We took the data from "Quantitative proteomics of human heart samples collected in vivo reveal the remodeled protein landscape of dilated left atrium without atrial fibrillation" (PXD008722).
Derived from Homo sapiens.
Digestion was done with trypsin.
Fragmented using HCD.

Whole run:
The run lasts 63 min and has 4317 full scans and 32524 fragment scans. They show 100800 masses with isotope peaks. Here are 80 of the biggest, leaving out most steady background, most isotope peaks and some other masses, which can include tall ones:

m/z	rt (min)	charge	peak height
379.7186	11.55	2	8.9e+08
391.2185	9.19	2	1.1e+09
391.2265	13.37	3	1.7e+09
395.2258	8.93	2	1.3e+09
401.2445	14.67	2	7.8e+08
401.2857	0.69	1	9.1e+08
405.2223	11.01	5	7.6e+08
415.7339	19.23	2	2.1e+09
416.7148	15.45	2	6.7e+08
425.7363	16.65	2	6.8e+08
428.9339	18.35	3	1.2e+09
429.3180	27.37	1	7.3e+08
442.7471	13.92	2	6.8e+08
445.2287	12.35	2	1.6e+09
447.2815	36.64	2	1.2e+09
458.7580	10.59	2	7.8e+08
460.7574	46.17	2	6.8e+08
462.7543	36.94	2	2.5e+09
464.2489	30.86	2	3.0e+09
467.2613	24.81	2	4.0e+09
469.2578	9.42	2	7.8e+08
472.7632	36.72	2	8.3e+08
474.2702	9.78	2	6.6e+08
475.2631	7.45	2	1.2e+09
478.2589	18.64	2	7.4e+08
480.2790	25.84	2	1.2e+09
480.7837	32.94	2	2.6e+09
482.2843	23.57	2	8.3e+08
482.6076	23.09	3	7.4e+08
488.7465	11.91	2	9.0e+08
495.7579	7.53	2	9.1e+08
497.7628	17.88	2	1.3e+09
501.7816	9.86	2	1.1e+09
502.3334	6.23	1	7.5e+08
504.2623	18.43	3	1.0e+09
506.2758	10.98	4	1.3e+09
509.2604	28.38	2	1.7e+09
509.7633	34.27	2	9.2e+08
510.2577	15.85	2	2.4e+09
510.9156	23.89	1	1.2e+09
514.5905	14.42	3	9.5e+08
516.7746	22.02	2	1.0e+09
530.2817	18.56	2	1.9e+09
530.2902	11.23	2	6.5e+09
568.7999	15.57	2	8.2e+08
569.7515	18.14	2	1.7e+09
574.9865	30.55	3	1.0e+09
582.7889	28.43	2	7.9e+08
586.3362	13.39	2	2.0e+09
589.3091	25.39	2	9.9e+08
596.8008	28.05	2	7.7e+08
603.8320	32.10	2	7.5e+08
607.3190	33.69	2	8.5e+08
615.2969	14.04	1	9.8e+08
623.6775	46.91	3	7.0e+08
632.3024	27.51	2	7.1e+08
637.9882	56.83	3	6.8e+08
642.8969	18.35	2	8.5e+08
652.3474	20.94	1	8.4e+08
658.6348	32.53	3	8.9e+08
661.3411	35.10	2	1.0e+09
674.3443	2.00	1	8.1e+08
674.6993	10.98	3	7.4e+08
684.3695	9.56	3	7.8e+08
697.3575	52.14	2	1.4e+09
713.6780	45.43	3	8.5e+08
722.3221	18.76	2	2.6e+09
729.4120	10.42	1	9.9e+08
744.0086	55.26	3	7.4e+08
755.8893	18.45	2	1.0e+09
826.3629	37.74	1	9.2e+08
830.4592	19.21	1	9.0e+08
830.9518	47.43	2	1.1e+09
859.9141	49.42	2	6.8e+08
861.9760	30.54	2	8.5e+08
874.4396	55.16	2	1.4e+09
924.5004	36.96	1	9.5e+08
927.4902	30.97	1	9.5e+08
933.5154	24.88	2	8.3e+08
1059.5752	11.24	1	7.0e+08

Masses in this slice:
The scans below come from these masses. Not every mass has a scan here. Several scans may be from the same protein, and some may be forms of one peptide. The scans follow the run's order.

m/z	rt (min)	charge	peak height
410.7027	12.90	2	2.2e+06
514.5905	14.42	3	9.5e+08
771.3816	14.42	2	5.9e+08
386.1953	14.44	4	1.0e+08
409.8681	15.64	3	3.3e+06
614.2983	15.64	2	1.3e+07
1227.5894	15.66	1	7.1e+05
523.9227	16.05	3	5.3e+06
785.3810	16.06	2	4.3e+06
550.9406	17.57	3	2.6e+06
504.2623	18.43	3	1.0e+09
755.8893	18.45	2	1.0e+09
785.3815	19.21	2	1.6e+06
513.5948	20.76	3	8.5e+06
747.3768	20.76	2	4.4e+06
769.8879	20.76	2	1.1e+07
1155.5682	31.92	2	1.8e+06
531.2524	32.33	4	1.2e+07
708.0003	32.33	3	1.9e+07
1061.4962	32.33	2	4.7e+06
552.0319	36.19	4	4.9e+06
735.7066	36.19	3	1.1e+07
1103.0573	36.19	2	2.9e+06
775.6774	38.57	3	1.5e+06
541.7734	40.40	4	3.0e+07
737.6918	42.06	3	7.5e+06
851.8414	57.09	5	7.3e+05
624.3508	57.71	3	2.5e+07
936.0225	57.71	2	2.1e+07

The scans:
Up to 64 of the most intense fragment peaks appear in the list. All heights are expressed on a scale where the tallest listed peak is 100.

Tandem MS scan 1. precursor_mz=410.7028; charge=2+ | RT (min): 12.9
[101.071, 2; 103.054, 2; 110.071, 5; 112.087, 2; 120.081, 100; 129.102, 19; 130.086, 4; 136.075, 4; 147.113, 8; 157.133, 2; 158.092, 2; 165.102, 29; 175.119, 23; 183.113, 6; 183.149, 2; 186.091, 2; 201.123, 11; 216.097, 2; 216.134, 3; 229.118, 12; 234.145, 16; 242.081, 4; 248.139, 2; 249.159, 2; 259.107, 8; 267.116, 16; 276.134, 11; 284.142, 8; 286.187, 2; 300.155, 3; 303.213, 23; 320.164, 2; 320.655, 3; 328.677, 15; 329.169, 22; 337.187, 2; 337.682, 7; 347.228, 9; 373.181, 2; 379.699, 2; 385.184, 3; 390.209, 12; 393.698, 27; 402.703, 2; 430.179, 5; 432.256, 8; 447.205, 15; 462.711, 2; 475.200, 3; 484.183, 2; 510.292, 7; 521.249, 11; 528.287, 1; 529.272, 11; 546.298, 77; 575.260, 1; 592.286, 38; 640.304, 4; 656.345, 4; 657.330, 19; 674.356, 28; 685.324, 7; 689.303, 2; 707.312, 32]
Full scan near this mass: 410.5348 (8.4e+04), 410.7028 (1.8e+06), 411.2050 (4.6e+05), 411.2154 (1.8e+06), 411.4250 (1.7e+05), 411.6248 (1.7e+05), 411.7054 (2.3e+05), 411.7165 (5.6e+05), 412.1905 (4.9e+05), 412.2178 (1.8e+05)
Call: LDAMSQR [very strong]
Peak identities: 101.071 is Imm-Q; 112.087 is Imm-R-NH3; 158.092 is y1-NH3; 175.119 is y1; 201.123 is a2; 229.118 is b2; 300.155 is b3; 373.181 is y3-NH3; 390.209 is y3; 521.249 is y4; 575.260 is y5-NH3; 592.286 is y5; 689.303 is y6-H2O; 707.312 is y6

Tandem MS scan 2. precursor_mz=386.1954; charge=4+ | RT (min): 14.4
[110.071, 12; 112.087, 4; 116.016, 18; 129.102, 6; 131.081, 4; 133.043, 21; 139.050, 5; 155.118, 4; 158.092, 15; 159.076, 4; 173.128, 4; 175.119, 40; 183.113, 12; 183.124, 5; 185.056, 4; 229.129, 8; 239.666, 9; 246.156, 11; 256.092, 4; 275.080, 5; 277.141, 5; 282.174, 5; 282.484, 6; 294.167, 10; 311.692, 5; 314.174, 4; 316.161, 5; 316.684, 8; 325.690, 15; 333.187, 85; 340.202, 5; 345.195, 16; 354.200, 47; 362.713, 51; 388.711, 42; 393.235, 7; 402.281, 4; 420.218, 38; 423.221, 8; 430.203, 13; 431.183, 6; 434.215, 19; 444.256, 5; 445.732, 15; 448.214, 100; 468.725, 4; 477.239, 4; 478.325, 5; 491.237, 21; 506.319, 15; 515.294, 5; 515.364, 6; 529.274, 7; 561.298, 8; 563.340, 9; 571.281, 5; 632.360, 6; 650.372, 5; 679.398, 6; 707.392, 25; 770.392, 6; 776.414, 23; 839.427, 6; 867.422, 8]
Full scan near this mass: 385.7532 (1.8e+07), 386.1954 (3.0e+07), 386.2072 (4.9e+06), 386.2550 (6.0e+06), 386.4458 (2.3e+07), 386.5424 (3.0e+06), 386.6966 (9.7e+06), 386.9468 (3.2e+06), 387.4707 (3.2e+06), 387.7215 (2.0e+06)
Call: HRVIGSGC(cam)NLDSAR [very strong]
Peak identities: 110.071 is Imm-H; 112.087 is Imm-R-NH3; 131.081 is internal SA-CO; 133.043 is Imm-C(cam); 158.092 is y1-NH3; 159.076 is internal SA; 175.119 is y1; 229.129 is y2-NH3; 246.156 is y2; 275.080 is internal C(cam)N; 277.141 is b2-NH3; 282.174 is b5++; 294.167 is b2; 316.161 is y3-NH3; 316.684 is b6-H2O++; 325.690 is b6++; 333.187 is y3; 345.195 is b7-H2O++; 354.200 is b7++; 393.235 is b3; 430.203 is y4-H2O; 431.183 is y4-NH3; 434.215 is b8++; 448.214 is y4; 478.325 is a4; 491.237 is b9++; 506.319 is b4; 561.298 is y5; 563.340 is b5; 632.360 is b6-H2O; 650.372 is b6; 679.398 is a7; 707.392 is b7; 839.427 is a8; 867.422 is b8

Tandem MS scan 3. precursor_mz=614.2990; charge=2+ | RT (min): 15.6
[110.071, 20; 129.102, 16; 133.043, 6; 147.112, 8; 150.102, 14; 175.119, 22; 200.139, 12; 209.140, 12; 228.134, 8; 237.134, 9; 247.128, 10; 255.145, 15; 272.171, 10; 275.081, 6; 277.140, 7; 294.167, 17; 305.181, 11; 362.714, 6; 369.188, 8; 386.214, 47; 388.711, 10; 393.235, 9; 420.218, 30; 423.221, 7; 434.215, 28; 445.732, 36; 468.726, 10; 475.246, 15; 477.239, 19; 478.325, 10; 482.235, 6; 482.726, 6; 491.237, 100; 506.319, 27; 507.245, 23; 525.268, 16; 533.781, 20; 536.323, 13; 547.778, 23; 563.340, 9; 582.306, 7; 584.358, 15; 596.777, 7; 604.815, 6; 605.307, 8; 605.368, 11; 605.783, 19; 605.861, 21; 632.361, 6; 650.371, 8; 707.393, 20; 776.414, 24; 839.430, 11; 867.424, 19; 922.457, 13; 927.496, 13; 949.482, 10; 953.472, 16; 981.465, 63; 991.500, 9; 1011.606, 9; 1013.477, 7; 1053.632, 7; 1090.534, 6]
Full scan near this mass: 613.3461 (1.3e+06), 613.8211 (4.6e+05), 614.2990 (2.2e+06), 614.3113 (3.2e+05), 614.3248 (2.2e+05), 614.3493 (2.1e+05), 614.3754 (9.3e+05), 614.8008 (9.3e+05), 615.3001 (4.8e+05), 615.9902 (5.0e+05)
Against scan 2, the neutral mass is about 314.17 Da lighter. Recurring here: scan 2's b3, b4, b5, b6, b7, b8, b8++ and b9++. Shifted by that mass: scan 2's y5 to 247.128 (y2 here).
Call: HRVIGSGC(cam)NLD [very strong]
Peak identities: 110.071 is Imm-H; 133.043 is Imm-C(cam); 247.128 is y2; 277.140 is b2-NH3; 294.167 is b2; 393.235 is b3; 434.215 is b8++; 478.325 is a4; 482.235 is b9-H2O++; 482.726 is b9-NH3++; 491.237 is b9++; 506.319 is b4; 547.778 is b10++; 563.340 is b5; 605.783 is prec-NH3++; 632.361 is b6-H2O; 650.371 is b6; 707.393 is b7; 839.430 is a8; 867.424 is b8; 953.472 is a9; 981.465 is b9; 1090.534 is y10

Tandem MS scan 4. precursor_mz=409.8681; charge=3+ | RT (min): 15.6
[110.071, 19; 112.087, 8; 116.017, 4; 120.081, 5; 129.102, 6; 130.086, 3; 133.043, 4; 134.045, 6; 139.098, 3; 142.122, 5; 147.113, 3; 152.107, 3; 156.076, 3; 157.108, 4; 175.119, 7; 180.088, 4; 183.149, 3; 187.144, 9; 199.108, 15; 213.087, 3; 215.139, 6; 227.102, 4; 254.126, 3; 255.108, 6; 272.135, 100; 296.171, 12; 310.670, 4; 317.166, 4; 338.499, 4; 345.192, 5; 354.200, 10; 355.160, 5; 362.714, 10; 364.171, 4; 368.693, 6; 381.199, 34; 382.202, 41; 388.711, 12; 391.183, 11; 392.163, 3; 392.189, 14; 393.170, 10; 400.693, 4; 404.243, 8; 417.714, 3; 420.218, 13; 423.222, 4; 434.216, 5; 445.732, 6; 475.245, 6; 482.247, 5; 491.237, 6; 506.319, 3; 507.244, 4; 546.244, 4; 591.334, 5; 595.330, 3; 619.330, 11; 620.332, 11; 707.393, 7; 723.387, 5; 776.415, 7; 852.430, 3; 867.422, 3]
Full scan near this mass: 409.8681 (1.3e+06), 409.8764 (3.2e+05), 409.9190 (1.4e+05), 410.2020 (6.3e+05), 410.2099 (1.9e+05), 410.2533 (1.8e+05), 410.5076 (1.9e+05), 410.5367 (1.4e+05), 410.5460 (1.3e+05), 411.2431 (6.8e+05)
Same neutral mass as scan 3, at another charge and at about the same time. The peaks in common include that scan's b4, b7, b8, b8++ and b9++.
Call: HRVIGSGC(cam)NLD [moderate]
Peak identities: 110.071 is Imm-H; 112.087 is Imm-R-NH3; 133.043 is Imm-C(cam); 134.045 is y1; 345.192 is b7-H2O++; 354.200 is b7++; 434.216 is b8++; 491.237 is b9++; 506.319 is b4; 707.393 is b7; 867.422 is b8

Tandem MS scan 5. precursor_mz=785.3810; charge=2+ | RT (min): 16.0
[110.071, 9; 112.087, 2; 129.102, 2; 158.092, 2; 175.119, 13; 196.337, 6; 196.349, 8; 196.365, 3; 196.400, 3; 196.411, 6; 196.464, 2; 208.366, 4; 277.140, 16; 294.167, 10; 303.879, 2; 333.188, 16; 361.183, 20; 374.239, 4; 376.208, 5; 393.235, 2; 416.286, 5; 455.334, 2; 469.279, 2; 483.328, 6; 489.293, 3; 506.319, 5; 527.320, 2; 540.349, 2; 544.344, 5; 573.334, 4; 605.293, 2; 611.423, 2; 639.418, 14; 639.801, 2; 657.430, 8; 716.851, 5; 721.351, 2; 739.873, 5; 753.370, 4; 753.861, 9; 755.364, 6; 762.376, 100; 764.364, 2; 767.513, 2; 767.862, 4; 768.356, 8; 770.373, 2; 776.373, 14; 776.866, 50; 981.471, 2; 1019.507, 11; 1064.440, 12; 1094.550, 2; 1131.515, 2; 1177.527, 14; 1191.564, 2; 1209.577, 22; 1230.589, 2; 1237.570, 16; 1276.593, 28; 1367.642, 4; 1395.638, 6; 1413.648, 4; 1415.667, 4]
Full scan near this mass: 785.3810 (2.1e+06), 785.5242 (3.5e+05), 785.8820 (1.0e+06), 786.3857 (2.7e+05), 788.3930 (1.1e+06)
Against scan 2, this peptide measures about 27.99 Da heavier. The peaks in common include scan 2's b2, b3, b4 and y1. Shifted by that mass: scan 2's y3 to 361.183.
Call: HRVIGSGC(cam)NLDS(fo)AR [strong]
Peak identities: 110.071 is Imm-H; 112.087 is Imm-R-NH3; 158.092 is y1-NH3; 175.119 is y1; 277.140 is b2-NH3; 294.167 is b2; 361.183 is y3; 376.208 is b3-NH3; 393.235 is b3; 489.293 is b4-NH3; 506.319 is b4; 605.293 is b11++; 716.851 is y13++; 776.373 is prec-H2O++; 776.866 is prec-NH3++; 981.471 is b9; 1064.440 is y10; 1094.550 is b10; 1177.527 is y11; 1191.564 is b11-H2O; 1209.577 is b11; 1276.593 is y12; 1367.642 is a13; 1395.638 is b13; 1415.667 is y13-NH3

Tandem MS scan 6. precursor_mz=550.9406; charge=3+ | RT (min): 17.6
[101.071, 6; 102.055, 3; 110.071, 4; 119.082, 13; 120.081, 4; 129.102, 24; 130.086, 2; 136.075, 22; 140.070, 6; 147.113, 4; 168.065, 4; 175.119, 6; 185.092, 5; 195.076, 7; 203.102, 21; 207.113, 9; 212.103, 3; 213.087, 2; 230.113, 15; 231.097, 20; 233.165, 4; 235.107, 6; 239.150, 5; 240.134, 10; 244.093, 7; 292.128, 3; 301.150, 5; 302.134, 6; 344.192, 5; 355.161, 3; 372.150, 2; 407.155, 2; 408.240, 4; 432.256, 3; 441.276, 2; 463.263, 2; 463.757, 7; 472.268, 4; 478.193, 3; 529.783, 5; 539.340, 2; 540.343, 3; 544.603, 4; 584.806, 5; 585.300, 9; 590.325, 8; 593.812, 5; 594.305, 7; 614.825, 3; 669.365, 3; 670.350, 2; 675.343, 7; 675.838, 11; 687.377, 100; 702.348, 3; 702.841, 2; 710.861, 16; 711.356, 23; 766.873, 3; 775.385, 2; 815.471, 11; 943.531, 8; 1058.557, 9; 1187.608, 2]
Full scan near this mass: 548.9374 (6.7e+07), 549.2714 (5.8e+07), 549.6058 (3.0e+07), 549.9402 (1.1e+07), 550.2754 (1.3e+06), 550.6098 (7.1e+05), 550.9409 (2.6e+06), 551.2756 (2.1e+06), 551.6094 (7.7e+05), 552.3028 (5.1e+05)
Call: TQAYQ(deam)DQKPGTSGLR [moderate]; or TQ(deam)AYQDQKPGTSGLR [very weak]
The peaks do not settle the modification site.
Peak identities for the leading candidate: 101.071 is Imm-Q; 136.075 is Imm-Y; 175.119 is y1; 207.113 is internal AY-CO; 212.103 is b2-H2O; 213.087 is b2-NH3; 230.113 is b2; 235.107 is internal AY; 244.093 is internal DQ; 301.150 is b3; 344.192 is y7++; 408.240 is y8++; 432.256 is y4; 463.263 is y9-H2O++; 463.757 is y9-NH3++; 472.268 is y9++; 529.783 is y10++; 585.300 is y11-H2O++; 590.325 is y6; 594.305 is y11++; 669.365 is y7-H2O; 670.350 is y7-NH3; 675.838 is y12++; 687.377 is y7; 702.348 is y13-H2O++; 702.841 is y13-NH3++; 711.356 is y13++; 766.873 is y14-NH3++; 775.385 is y14++; 815.471 is y8; 943.531 is y9; 1058.557 is y10; 1187.608 is y11

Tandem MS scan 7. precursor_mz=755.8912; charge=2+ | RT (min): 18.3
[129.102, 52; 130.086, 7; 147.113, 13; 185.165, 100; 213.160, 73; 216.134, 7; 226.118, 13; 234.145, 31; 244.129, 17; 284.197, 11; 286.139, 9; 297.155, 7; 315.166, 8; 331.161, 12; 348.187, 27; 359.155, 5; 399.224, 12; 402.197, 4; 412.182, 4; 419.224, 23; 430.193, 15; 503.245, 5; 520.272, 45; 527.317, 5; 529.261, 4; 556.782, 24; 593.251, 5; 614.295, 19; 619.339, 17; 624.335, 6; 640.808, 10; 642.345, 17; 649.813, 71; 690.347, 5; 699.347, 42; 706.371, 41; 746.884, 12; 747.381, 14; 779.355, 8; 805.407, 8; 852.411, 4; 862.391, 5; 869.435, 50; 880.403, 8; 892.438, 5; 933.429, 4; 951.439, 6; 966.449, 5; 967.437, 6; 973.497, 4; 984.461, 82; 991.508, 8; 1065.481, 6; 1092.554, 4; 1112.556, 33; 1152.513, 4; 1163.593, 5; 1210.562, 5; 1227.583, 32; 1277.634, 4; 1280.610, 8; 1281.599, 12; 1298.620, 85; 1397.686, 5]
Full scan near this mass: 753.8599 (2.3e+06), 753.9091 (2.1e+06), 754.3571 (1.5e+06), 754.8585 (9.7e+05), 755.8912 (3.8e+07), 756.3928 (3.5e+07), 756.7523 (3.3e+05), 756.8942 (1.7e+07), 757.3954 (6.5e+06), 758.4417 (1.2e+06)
Call: IVADKDYSVTANSK [very strong]
Peak identities: 129.102 is y1-H2O; 130.086 is y1-NH3; 147.113 is y1; 185.165 is a2; 213.160 is b2; 216.134 is y2-H2O; 234.145 is y2; 244.129 is internal DK; 284.197 is b3; 286.139 is internal VAD; 315.166 is internal ADK; 331.161 is y3-NH3; 348.187 is y3; 359.155 is internal DKD; 399.224 is b4; 402.197 is y4-NH3; 419.224 is y4; 430.193 is internal ADKD; 503.245 is y5-NH3; 520.272 is y5; 527.317 is b5; 556.782 is y10++; 614.295 is y11++; 619.339 is y6; 624.335 is b6-H2O; 640.808 is y12-H2O++; 642.345 is b6; 649.813 is y12++; 690.347 is y13-H2O++; 699.347 is y13++; 706.371 is y7; 746.884 is prec-H2O++; 747.381 is prec-NH3++; 805.407 is b7; 852.411 is y8-NH3; 869.435 is y8; 892.438 is b8; 966.449 is y9-H2O; 967.437 is y9-NH3; 973.497 is b9-H2O; 984.461 is y9; 991.508 is b9; 1092.554 is b10; 1112.556 is y10; 1163.593 is b11; 1210.562 is y11-NH3; 1227.583 is y11; 1277.634 is b12; 1280.610 is y12-H2O; 1281.599 is y12-NH3; 1298.620 is y12; 1397.686 is y13

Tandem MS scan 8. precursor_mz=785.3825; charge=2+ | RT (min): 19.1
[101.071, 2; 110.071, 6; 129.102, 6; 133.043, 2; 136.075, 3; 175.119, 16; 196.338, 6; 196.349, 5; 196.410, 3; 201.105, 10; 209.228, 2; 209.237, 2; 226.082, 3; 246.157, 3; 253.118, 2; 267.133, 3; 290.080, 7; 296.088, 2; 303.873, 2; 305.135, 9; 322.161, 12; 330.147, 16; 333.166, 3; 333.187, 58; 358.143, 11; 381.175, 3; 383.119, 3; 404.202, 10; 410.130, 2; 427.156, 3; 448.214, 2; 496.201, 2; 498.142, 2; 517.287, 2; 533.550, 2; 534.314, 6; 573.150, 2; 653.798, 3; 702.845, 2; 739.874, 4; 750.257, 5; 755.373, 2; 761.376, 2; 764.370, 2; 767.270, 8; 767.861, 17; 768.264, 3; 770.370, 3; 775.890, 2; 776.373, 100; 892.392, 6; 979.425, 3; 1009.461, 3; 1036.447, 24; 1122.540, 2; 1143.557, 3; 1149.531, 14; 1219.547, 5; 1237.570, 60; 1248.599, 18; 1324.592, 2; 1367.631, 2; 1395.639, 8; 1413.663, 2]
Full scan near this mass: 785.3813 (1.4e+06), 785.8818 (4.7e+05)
Against scan 2, the neutral mass is about 28.00 Da heavier. The peaks in common include that scan's y1, y2, y3 and y4. Shifted by that mass: that scan's b2 to 322.161, b4 to 534.314.
Call: (fo)-HRVIGSGC(cam)NLDSAR [strong]
Peak identities: 110.071 is Imm-H; 133.043 is Imm-C(cam); 175.119 is y1; 246.157 is y2; 305.135 is b2-NH3; 322.161 is b2; 333.187 is y3; 404.202 is b3-NH3; 448.214 is y4; 517.287 is b4-NH3; 534.314 is b4; 653.798 is b12-H2O++; 776.373 is prec-H2O++; 892.392 is y8; 979.425 is y9; 1009.461 is b9; 1036.447 is y10; 1122.540 is b10; 1149.531 is y11; 1237.570 is b11; 1248.599 is y12; 1324.592 is b12; 1395.639 is b13

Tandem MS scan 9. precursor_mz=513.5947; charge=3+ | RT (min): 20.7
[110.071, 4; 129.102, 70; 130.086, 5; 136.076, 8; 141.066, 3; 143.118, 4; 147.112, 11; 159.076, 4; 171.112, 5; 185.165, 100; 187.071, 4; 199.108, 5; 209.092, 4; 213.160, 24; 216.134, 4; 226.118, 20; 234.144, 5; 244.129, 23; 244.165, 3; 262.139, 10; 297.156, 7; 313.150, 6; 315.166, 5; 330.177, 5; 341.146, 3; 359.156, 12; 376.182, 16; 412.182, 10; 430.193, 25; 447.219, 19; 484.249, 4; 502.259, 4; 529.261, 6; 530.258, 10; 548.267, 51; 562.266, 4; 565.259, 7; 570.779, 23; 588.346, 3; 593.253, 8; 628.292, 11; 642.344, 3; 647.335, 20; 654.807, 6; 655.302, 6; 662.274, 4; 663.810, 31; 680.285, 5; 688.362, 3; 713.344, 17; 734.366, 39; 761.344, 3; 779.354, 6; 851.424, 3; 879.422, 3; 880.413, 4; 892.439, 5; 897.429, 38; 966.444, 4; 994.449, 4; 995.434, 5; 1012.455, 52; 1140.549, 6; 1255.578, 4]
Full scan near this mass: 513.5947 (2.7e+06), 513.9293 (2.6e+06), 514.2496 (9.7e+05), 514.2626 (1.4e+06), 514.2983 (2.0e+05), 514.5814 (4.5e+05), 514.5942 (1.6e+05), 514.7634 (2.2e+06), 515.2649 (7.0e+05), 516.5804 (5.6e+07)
Compared with scan 7, the neutral mass is about 27.99 Da heavier. The peaks in common include scan 7's b2, b6, b8 and y1. Moved by the same mass: that scan's y2 to 262.139, y3 to 376.182, y4 to 447.219, y5 to 548.267, y6 to 647.335.
Call: IVADKDYSVTANS(fo)K [strong]
Peak identities: 129.102 is y1-H2O; 130.086 is y1-NH3; 136.076 is Imm-Y; 143.118 is internal VA-CO; 147.112 is y1; 159.076 is internal AD-CO; 171.112 is internal VA; 185.165 is a2; 187.071 is internal AD; 213.160 is b2; 244.129 is y2-H2O; 262.139 is y2; 315.166 is y6-H2O++; 359.156 is y3-NH3; 376.182 is y3; 430.193 is y4-NH3; 447.219 is y4; 530.258 is y5-H2O; 548.267 is y5; 562.266 is y10-NH3++; 570.779 is y10++; 628.292 is y11++; 642.344 is b6; 647.335 is y6; 654.807 is y12-H2O++; 655.302 is y12-NH3++; 663.810 is y12++; 713.344 is y13++; 734.366 is y7; 879.422 is y8-H2O; 892.439 is b8; 897.429 is y8; 994.449 is y9-H2O; 995.434 is y9-NH3; 1012.455 is y9; 1140.549 is y10; 1255.578 is y11

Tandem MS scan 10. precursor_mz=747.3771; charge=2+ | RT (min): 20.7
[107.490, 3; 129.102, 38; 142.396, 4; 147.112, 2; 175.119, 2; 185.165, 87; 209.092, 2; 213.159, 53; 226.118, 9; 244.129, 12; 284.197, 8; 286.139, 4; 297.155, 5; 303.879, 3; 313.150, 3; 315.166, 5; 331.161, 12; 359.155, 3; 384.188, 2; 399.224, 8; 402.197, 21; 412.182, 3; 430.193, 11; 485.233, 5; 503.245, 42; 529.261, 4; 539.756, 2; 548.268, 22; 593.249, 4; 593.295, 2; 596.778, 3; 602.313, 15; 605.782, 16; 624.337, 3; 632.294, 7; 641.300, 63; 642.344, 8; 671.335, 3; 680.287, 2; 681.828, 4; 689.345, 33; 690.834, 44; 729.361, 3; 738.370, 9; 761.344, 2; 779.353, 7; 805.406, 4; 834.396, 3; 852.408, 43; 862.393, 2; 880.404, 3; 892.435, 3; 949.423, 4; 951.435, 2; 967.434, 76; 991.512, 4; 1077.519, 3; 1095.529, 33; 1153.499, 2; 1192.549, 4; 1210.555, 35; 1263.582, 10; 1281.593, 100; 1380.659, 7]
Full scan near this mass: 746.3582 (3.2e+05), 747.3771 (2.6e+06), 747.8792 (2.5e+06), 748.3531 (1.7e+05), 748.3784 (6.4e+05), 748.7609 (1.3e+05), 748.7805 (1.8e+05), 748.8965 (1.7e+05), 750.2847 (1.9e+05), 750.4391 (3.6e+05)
Against scan 7, the neutral mass is about 17.03 Da lighter. Shared peaks include that scan's b2, b3, b4, b6, b7, b8, b9 and y1. Shifted by that mass: that scan's y3 to 331.161, y4 to 402.197, y5 to 503.245, y6 to 602.313, y7 to 689.345.
Call: IVADKDYSVTAN(-nh3)SK [moderate]
Peak identities: 129.102 is y1-H2O; 147.112 is y1; 185.165 is a2; 213.159 is b2; 244.129 is internal DK; 284.197 is b3; 286.139 is internal VAD; 313.150 is y3-H2O; 315.166 is internal ADK; 331.161 is y3; 359.155 is internal DKD; 384.188 is y4-H2O; 399.224 is b4; 402.197 is y4; 430.193 is internal ADKD; 485.233 is y5-H2O; 503.245 is y5; 539.756 is y10-NH3++; 548.268 is y10++; 596.778 is y11-H2O++; 602.313 is y6; 605.782 is y11++; 624.337 is b6-H2O; 632.294 is y12-H2O++; 641.300 is y12++; 642.344 is b6; 671.335 is y7-H2O; 681.828 is y13-H2O++; 689.345 is y7; 690.834 is y13++; 738.370 is prec-H2O++; 805.406 is b7; 834.396 is y8-H2O; 852.408 is y8; 892.435 is b8; 949.423 is y9-H2O; 967.434 is y9; 991.512 is b9; 1077.519 is y10-H2O; 1095.529 is y10; 1192.549 is y11-H2O; 1210.555 is y11; 1263.582 is y12-H2O; 1281.593 is y12; 1380.659 is y13

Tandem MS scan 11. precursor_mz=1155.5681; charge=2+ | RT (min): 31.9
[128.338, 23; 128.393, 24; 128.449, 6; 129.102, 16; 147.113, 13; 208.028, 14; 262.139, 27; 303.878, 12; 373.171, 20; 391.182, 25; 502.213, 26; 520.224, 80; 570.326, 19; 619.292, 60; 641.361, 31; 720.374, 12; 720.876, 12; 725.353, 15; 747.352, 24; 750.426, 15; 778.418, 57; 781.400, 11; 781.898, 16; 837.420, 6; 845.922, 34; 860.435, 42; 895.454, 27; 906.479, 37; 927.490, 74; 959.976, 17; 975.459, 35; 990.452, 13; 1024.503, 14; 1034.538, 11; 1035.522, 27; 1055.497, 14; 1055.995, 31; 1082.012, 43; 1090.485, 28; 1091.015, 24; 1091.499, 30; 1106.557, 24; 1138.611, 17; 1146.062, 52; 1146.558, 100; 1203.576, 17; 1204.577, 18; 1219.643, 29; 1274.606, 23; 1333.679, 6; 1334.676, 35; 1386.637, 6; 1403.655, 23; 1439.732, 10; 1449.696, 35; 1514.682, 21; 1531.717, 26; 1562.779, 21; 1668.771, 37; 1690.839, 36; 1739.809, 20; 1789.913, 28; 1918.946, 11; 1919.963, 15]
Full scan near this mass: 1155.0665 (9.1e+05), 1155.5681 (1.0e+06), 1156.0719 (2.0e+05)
Call: KALQEAHQQTLDDLQAEEDK [very strong]
Peak identities: 129.102 is y1-H2O; 147.113 is y1; 262.139 is y2; 373.171 is y3-H2O; 391.182 is y3; 502.213 is y4-H2O; 520.224 is y4; 570.326 is b5; 641.361 is b6; 750.426 is a7; 778.418 is b7; 860.435 is b15++; 906.479 is b8; 990.452 is y17-H2O++; 1034.538 is b9; 1055.995 is y18++; 1146.558 is prec-H2O++; 1386.637 is y12-H2O; 1514.682 is y13-H2O

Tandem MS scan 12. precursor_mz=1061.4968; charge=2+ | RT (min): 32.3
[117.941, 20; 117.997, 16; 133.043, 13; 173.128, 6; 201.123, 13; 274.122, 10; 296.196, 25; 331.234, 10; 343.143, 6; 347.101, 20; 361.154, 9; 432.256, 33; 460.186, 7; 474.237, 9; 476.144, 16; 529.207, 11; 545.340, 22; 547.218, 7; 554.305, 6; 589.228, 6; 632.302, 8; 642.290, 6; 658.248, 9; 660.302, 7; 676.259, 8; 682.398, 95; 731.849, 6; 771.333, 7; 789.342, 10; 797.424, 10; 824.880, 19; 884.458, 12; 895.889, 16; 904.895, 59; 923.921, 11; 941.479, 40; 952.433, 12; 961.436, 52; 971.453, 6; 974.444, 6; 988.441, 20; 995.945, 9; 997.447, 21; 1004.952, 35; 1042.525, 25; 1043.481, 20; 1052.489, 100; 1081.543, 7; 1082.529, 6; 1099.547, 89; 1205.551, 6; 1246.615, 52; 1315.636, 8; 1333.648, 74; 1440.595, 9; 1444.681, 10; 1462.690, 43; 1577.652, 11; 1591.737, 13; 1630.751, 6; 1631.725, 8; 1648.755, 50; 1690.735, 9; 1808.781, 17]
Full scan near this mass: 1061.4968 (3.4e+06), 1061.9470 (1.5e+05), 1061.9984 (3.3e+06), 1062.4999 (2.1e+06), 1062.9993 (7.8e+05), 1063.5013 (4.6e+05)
Call: LSLC(cam)GEESFGTGSDHIREK [very strong]
Peak identities: 133.043 is Imm-C(cam); 173.128 is a2; 201.123 is b2; 274.122 is internal LC(cam); 296.196 is b3-H2O; 343.143 is internal SLC(cam)-H2O; 347.101 is internal C(cam)GE; 361.154 is internal SLC(cam); 432.256 is y3; 460.186 is internal LC(cam)GE; 474.237 is b4; 476.144 is internal C(cam)GEE; 545.340 is y4; 632.302 is a6; 642.290 is b6-H2O; 660.302 is b6; 682.398 is y5; 731.849 is y13++; 771.333 is b7-H2O; 789.342 is b7; 797.424 is y6; 824.880 is y15++; 884.458 is y7; 895.889 is y16-H2O++; 904.895 is y16++; 923.921 is b17++; 941.479 is y8; 952.433 is y17-H2O++; 961.436 is y17++; 988.441 is b18++; 995.945 is y18-H2O++; 1004.952 is y18++; 1042.525 is y9; 1052.489 is prec-H2O++; 1081.543 is y10-H2O; 1082.529 is y10-NH3; 1099.547 is y10; 1246.615 is y11; 1315.636 is y12-H2O; 1333.648 is y12; 1440.595 is b14; 1444.681 is y13-H2O; 1462.690 is y13; 1577.652 is b15; 1591.737 is y14; 1630.751 is y15-H2O; 1631.725 is y15-NH3; 1648.755 is y15; 1690.735 is b16; 1808.781 is y16

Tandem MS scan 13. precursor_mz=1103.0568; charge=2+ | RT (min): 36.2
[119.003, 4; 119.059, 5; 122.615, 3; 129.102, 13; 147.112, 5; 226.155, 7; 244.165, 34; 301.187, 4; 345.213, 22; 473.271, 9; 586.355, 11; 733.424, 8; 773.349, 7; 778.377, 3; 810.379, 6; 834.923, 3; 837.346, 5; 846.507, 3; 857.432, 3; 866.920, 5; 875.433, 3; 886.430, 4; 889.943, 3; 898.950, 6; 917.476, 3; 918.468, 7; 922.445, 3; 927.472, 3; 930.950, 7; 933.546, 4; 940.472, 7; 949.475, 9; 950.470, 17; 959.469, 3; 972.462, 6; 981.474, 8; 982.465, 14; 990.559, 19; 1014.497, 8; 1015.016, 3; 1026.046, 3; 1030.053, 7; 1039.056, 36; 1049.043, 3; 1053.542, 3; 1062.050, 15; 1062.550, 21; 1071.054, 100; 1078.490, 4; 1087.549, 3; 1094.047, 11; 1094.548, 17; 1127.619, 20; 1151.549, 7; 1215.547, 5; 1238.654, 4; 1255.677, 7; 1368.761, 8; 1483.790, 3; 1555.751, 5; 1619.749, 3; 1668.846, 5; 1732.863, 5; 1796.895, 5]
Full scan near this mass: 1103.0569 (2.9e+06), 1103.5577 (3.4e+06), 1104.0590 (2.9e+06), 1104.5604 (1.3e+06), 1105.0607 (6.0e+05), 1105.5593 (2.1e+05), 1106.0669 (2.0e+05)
Call: LKGEM(ox)M(ox)DLQHGSLFLQTPK [very strong]
Peak identities: 129.102 is y1-H2O; 147.112 is y1; 226.155 is y2-H2O; 244.165 is y2; 345.213 is y3; 473.271 is y4; 586.355 is y5; 733.424 is y6; 773.349 is b7-CH4SO; 810.379 is b14++; 837.346 is b7; 846.507 is y7; 866.920 is b15++; 886.430 is b8-CH4SO; 922.445 is b16-NH3++; 930.950 is b16++; 933.546 is y8; 950.470 is y17-CH4SO++; 972.462 is b17-H2O++; 981.474 is b17++; 982.465 is y17++; 990.559 is y9; 1014.497 is b9-CH4SO; 1071.054 is prec-CH4SO++; 1078.490 is b9; 1094.047 is prec-H2O++; 1094.548 is prec-NH3++; 1127.619 is y10; 1151.549 is b10-CH4SO; 1215.547 is b10; 1238.654 is y11-NH3; 1255.677 is y11; 1368.761 is y12; 1483.790 is y13; 1555.751 is b14-CH4SO; 1619.749 is b14; 1668.846 is b15-CH4SO; 1796.895 is b16-CH4SO

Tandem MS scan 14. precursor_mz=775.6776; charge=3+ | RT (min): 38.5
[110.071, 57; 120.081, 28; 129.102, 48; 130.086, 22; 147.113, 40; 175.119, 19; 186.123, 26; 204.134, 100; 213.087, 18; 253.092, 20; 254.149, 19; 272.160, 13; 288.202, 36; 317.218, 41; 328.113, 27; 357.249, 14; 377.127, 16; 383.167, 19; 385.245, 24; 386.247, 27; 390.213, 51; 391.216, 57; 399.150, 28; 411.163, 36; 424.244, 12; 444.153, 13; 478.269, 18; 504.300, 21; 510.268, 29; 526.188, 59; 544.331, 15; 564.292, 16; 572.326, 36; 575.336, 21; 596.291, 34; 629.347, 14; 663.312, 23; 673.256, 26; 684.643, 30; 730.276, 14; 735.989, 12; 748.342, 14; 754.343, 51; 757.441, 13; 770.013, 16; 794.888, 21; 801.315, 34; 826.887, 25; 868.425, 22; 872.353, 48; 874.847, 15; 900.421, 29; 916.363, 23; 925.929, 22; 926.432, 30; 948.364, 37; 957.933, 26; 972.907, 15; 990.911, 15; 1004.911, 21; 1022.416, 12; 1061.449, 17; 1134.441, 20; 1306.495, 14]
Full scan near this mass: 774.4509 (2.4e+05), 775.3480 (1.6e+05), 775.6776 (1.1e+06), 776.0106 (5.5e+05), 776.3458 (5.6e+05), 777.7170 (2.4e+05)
Call: SGEHDFGAAFDGDGDRNM(ox)ILGK [very strong]
Peak identities: 110.071 is Imm-H; 120.081 is Imm-F; 129.102 is y1-H2O; 130.086 is y1-NH3; 147.113 is y1; 186.123 is y2-H2O; 204.134 is y2; 253.092 is internal HD; 317.218 is y3; 383.167 is a4; 411.163 is b4; 424.244 is y7++; 478.269 is y9-CH4SO++; 510.268 is y9++; 526.188 is b5; 564.292 is y11-CH4SO++; 596.291 is y11++; 673.256 is b6; 684.643 is y19+++; 730.276 is b7; 754.343 is y14-NH3++; 794.888 is y16-CH4SO++; 801.315 is b8; 826.887 is y16++; 868.425 is y17-CH4SO++; 872.353 is b9; 874.847 is b17++; 900.421 is y17++; 948.364 is b18++; 957.933 is y18++; 1004.911 is b19++; 1061.449 is b20++; 1134.441 is b11; 1306.495 is b13

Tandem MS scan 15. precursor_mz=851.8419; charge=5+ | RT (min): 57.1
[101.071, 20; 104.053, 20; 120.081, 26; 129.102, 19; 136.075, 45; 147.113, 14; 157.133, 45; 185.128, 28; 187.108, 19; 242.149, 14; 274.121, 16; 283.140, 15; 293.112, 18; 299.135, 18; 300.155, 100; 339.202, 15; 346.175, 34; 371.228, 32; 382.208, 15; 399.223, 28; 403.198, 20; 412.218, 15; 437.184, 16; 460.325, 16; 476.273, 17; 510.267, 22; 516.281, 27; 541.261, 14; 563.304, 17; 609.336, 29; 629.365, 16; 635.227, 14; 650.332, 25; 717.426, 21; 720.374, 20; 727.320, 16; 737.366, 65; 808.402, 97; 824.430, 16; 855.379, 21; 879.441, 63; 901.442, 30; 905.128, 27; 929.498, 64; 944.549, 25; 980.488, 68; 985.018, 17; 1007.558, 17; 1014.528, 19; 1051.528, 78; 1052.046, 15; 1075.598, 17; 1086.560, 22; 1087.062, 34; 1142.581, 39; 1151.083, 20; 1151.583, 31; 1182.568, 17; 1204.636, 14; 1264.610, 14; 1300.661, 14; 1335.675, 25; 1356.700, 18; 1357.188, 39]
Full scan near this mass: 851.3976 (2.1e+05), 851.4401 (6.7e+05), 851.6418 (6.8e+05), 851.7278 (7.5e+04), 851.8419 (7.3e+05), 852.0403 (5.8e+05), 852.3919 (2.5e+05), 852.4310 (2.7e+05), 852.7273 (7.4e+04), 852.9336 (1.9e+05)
Call: AIDVPGQVQVYELQPSNLEADQPLQAIMEMGAVAADKGKK selected as M+3 [strong]
Peak identities: 101.071 is Imm-Q; 104.053 is Imm-M; 129.102 is y1-H2O; 136.075 is Imm-Y; 147.113 is y1; 157.133 is a2; 185.128 is b2; 242.149 is internal AVA; 283.140 is internal PGQ; 299.135 is internal PSN; 300.155 is b3; 339.202 is internal LQP; 371.228 is a4; 382.208 is internal VPGQ; 399.223 is b4; 412.218 is internal PSNL; 460.325 is y4; 510.267 is internal PGQVQ; 541.261 is internal PSNLE; 609.336 is internal PGQVQV; 629.365 is y6-NH3; 717.426 is y7; 824.430 is y16++; 929.498 is y18++; 944.549 is y10; 985.018 is y19-NH3++; 1007.558 is b10; 1075.598 is y11; 1086.560 is y21++; 1087.062 is y21++ iso1; 1151.083 is y22++; 1151.583 is y22++ iso1; 1204.636 is y12; 1335.675 is y13; 1356.700 is y26++

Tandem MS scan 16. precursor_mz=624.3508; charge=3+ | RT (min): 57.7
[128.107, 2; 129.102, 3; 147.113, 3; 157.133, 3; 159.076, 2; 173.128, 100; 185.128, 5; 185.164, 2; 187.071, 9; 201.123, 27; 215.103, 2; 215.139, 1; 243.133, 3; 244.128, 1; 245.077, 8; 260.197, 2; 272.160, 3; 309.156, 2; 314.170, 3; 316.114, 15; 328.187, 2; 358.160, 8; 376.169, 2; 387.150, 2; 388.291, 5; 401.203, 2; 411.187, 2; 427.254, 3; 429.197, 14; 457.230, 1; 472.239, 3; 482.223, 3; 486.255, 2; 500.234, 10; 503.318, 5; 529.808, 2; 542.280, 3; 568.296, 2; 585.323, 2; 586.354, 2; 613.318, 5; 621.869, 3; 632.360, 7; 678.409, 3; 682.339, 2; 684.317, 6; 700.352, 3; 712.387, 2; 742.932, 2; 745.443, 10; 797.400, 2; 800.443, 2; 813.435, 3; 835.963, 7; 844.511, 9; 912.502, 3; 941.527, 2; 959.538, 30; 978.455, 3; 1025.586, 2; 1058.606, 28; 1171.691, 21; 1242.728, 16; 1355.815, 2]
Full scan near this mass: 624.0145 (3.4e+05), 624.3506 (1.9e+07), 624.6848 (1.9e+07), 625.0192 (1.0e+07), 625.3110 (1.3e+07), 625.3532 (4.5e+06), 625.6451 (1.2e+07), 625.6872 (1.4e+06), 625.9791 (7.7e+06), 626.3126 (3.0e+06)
Call: SLADELALVDVLEDKLK [very strong]
Peak identities: 129.102 is y1-H2O; 147.113 is y1; 157.133 is internal LA-CO; 159.076 is internal AD-CO; 173.128 is a2; 185.128 is internal LA; 187.071 is internal AD; 201.123 is b2; 215.103 is internal VD; 215.139 is internal EL-CO; 243.133 is internal EL; 244.128 is internal DK; 245.077 is internal DE; 260.197 is y2; 272.160 is b3; 314.170 is internal ELA; 316.114 is internal ADE; 328.187 is internal LVD; 358.160 is internal DEL; 388.291 is y3; 427.254 is internal ELAL; 429.197 is internal LADE; 457.230 is internal DVLE; 486.255 is internal LEDK; 503.318 is y4; 529.808 is y9++; 586.354 is y10++; 621.869 is y11++; 632.360 is y5; 678.409 is y12++; 682.339 is b7-H2O; 700.352 is b7; 742.932 is y13++; 745.443 is y6; 800.443 is y14++; 813.435 is b8; 835.963 is y15++; 844.511 is y7; 912.502 is b9; 941.527 is y8-H2O; 959.538 is y8; 1058.606 is y9; 1171.691 is y10; 1242.728 is y11; 1355.815 is y12

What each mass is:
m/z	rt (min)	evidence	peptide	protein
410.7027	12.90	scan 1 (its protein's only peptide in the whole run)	LDAMSQR	PLCD3 (rests on one peptide)
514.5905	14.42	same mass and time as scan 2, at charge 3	HRVIGSGC(cam)NLDSAR	LDHB
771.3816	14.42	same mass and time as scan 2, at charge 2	HRVIGSGC(cam)NLDSAR	LDHB
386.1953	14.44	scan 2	HRVIGSGC(cam)NLDSAR	LDHB
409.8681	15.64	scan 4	HRVIGSGC(cam)NLD (uncertain)	LDHB, if the peptide is right
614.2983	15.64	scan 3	HRVIGSGC(cam)NLD	LDHB
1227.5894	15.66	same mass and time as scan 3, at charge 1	HRVIGSGC(cam)NLD	LDHB
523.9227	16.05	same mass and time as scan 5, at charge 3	HRVIGSGC(cam)NLDS(fo)AR	LDHB
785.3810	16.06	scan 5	HRVIGSGC(cam)NLDS(fo)AR	LDHB
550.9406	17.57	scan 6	TQAYQ(deam)DQKPGTSGLR (site uncertain)	PGM1
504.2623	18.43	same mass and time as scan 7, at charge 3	IVADKDYSVTANSK	LDHB
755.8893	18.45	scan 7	IVADKDYSVTANSK	LDHB
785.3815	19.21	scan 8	(fo)-HRVIGSGC(cam)NLDSAR	LDHB
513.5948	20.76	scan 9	IVADKDYSVTANS(fo)K	LDHB
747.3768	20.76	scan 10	IVADKDYSVTAN(-nh3)SK (uncertain)	LDHB, if the peptide is right
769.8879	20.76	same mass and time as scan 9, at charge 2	IVADKDYSVTANS(fo)K	LDHB
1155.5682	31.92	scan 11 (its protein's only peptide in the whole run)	KALQEAHQQTLDDLQAEEDK	MYH1 (or a close relative) (rests on one peptide)
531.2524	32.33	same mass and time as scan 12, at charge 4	LSLC(cam)GEESFGTGSDHIREK	PGM1
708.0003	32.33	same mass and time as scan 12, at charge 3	LSLC(cam)GEESFGTGSDHIREK	PGM1
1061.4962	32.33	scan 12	LSLC(cam)GEESFGTGSDHIREK	PGM1
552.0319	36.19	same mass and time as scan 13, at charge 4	LKGEM(ox)M(ox)DLQHGSLFLQTPK	LDHB
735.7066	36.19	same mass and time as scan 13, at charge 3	LKGEM(ox)M(ox)DLQHGSLFLQTPK	LDHB
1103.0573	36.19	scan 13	LKGEM(ox)M(ox)DLQHGSLFLQTPK	LDHB
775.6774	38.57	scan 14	SGEHDFGAAFDGDGDRNM(ox)ILGK	PGM1
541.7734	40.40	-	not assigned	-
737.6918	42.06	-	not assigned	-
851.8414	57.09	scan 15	AIDVPGQVQVYELQPSNLEADQPLQAIMEMGAVAADKGKK selected as M+3	BAG3
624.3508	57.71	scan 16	SLADELALVDVLEDKLK	LDHB
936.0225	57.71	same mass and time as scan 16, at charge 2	SLADELALVDVLEDKLK	LDHB

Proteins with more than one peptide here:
- Scans 2, 3, 5, 7, 8, 9, 13 and 16: 5 peptides of L-lactate dehydrogenase B chain (LDHB, P07195). These scans cover residues 44-91 and 157-170 of its 334 residues. Scans 4 and 10 may belong here too.
- Scans 6, 12 and 14: 3 peptides of Phosphoglucomutase-1 (PGM1, P36871). These scans cover residues 9-23, 278-299 and 371-389 of its 562 residues.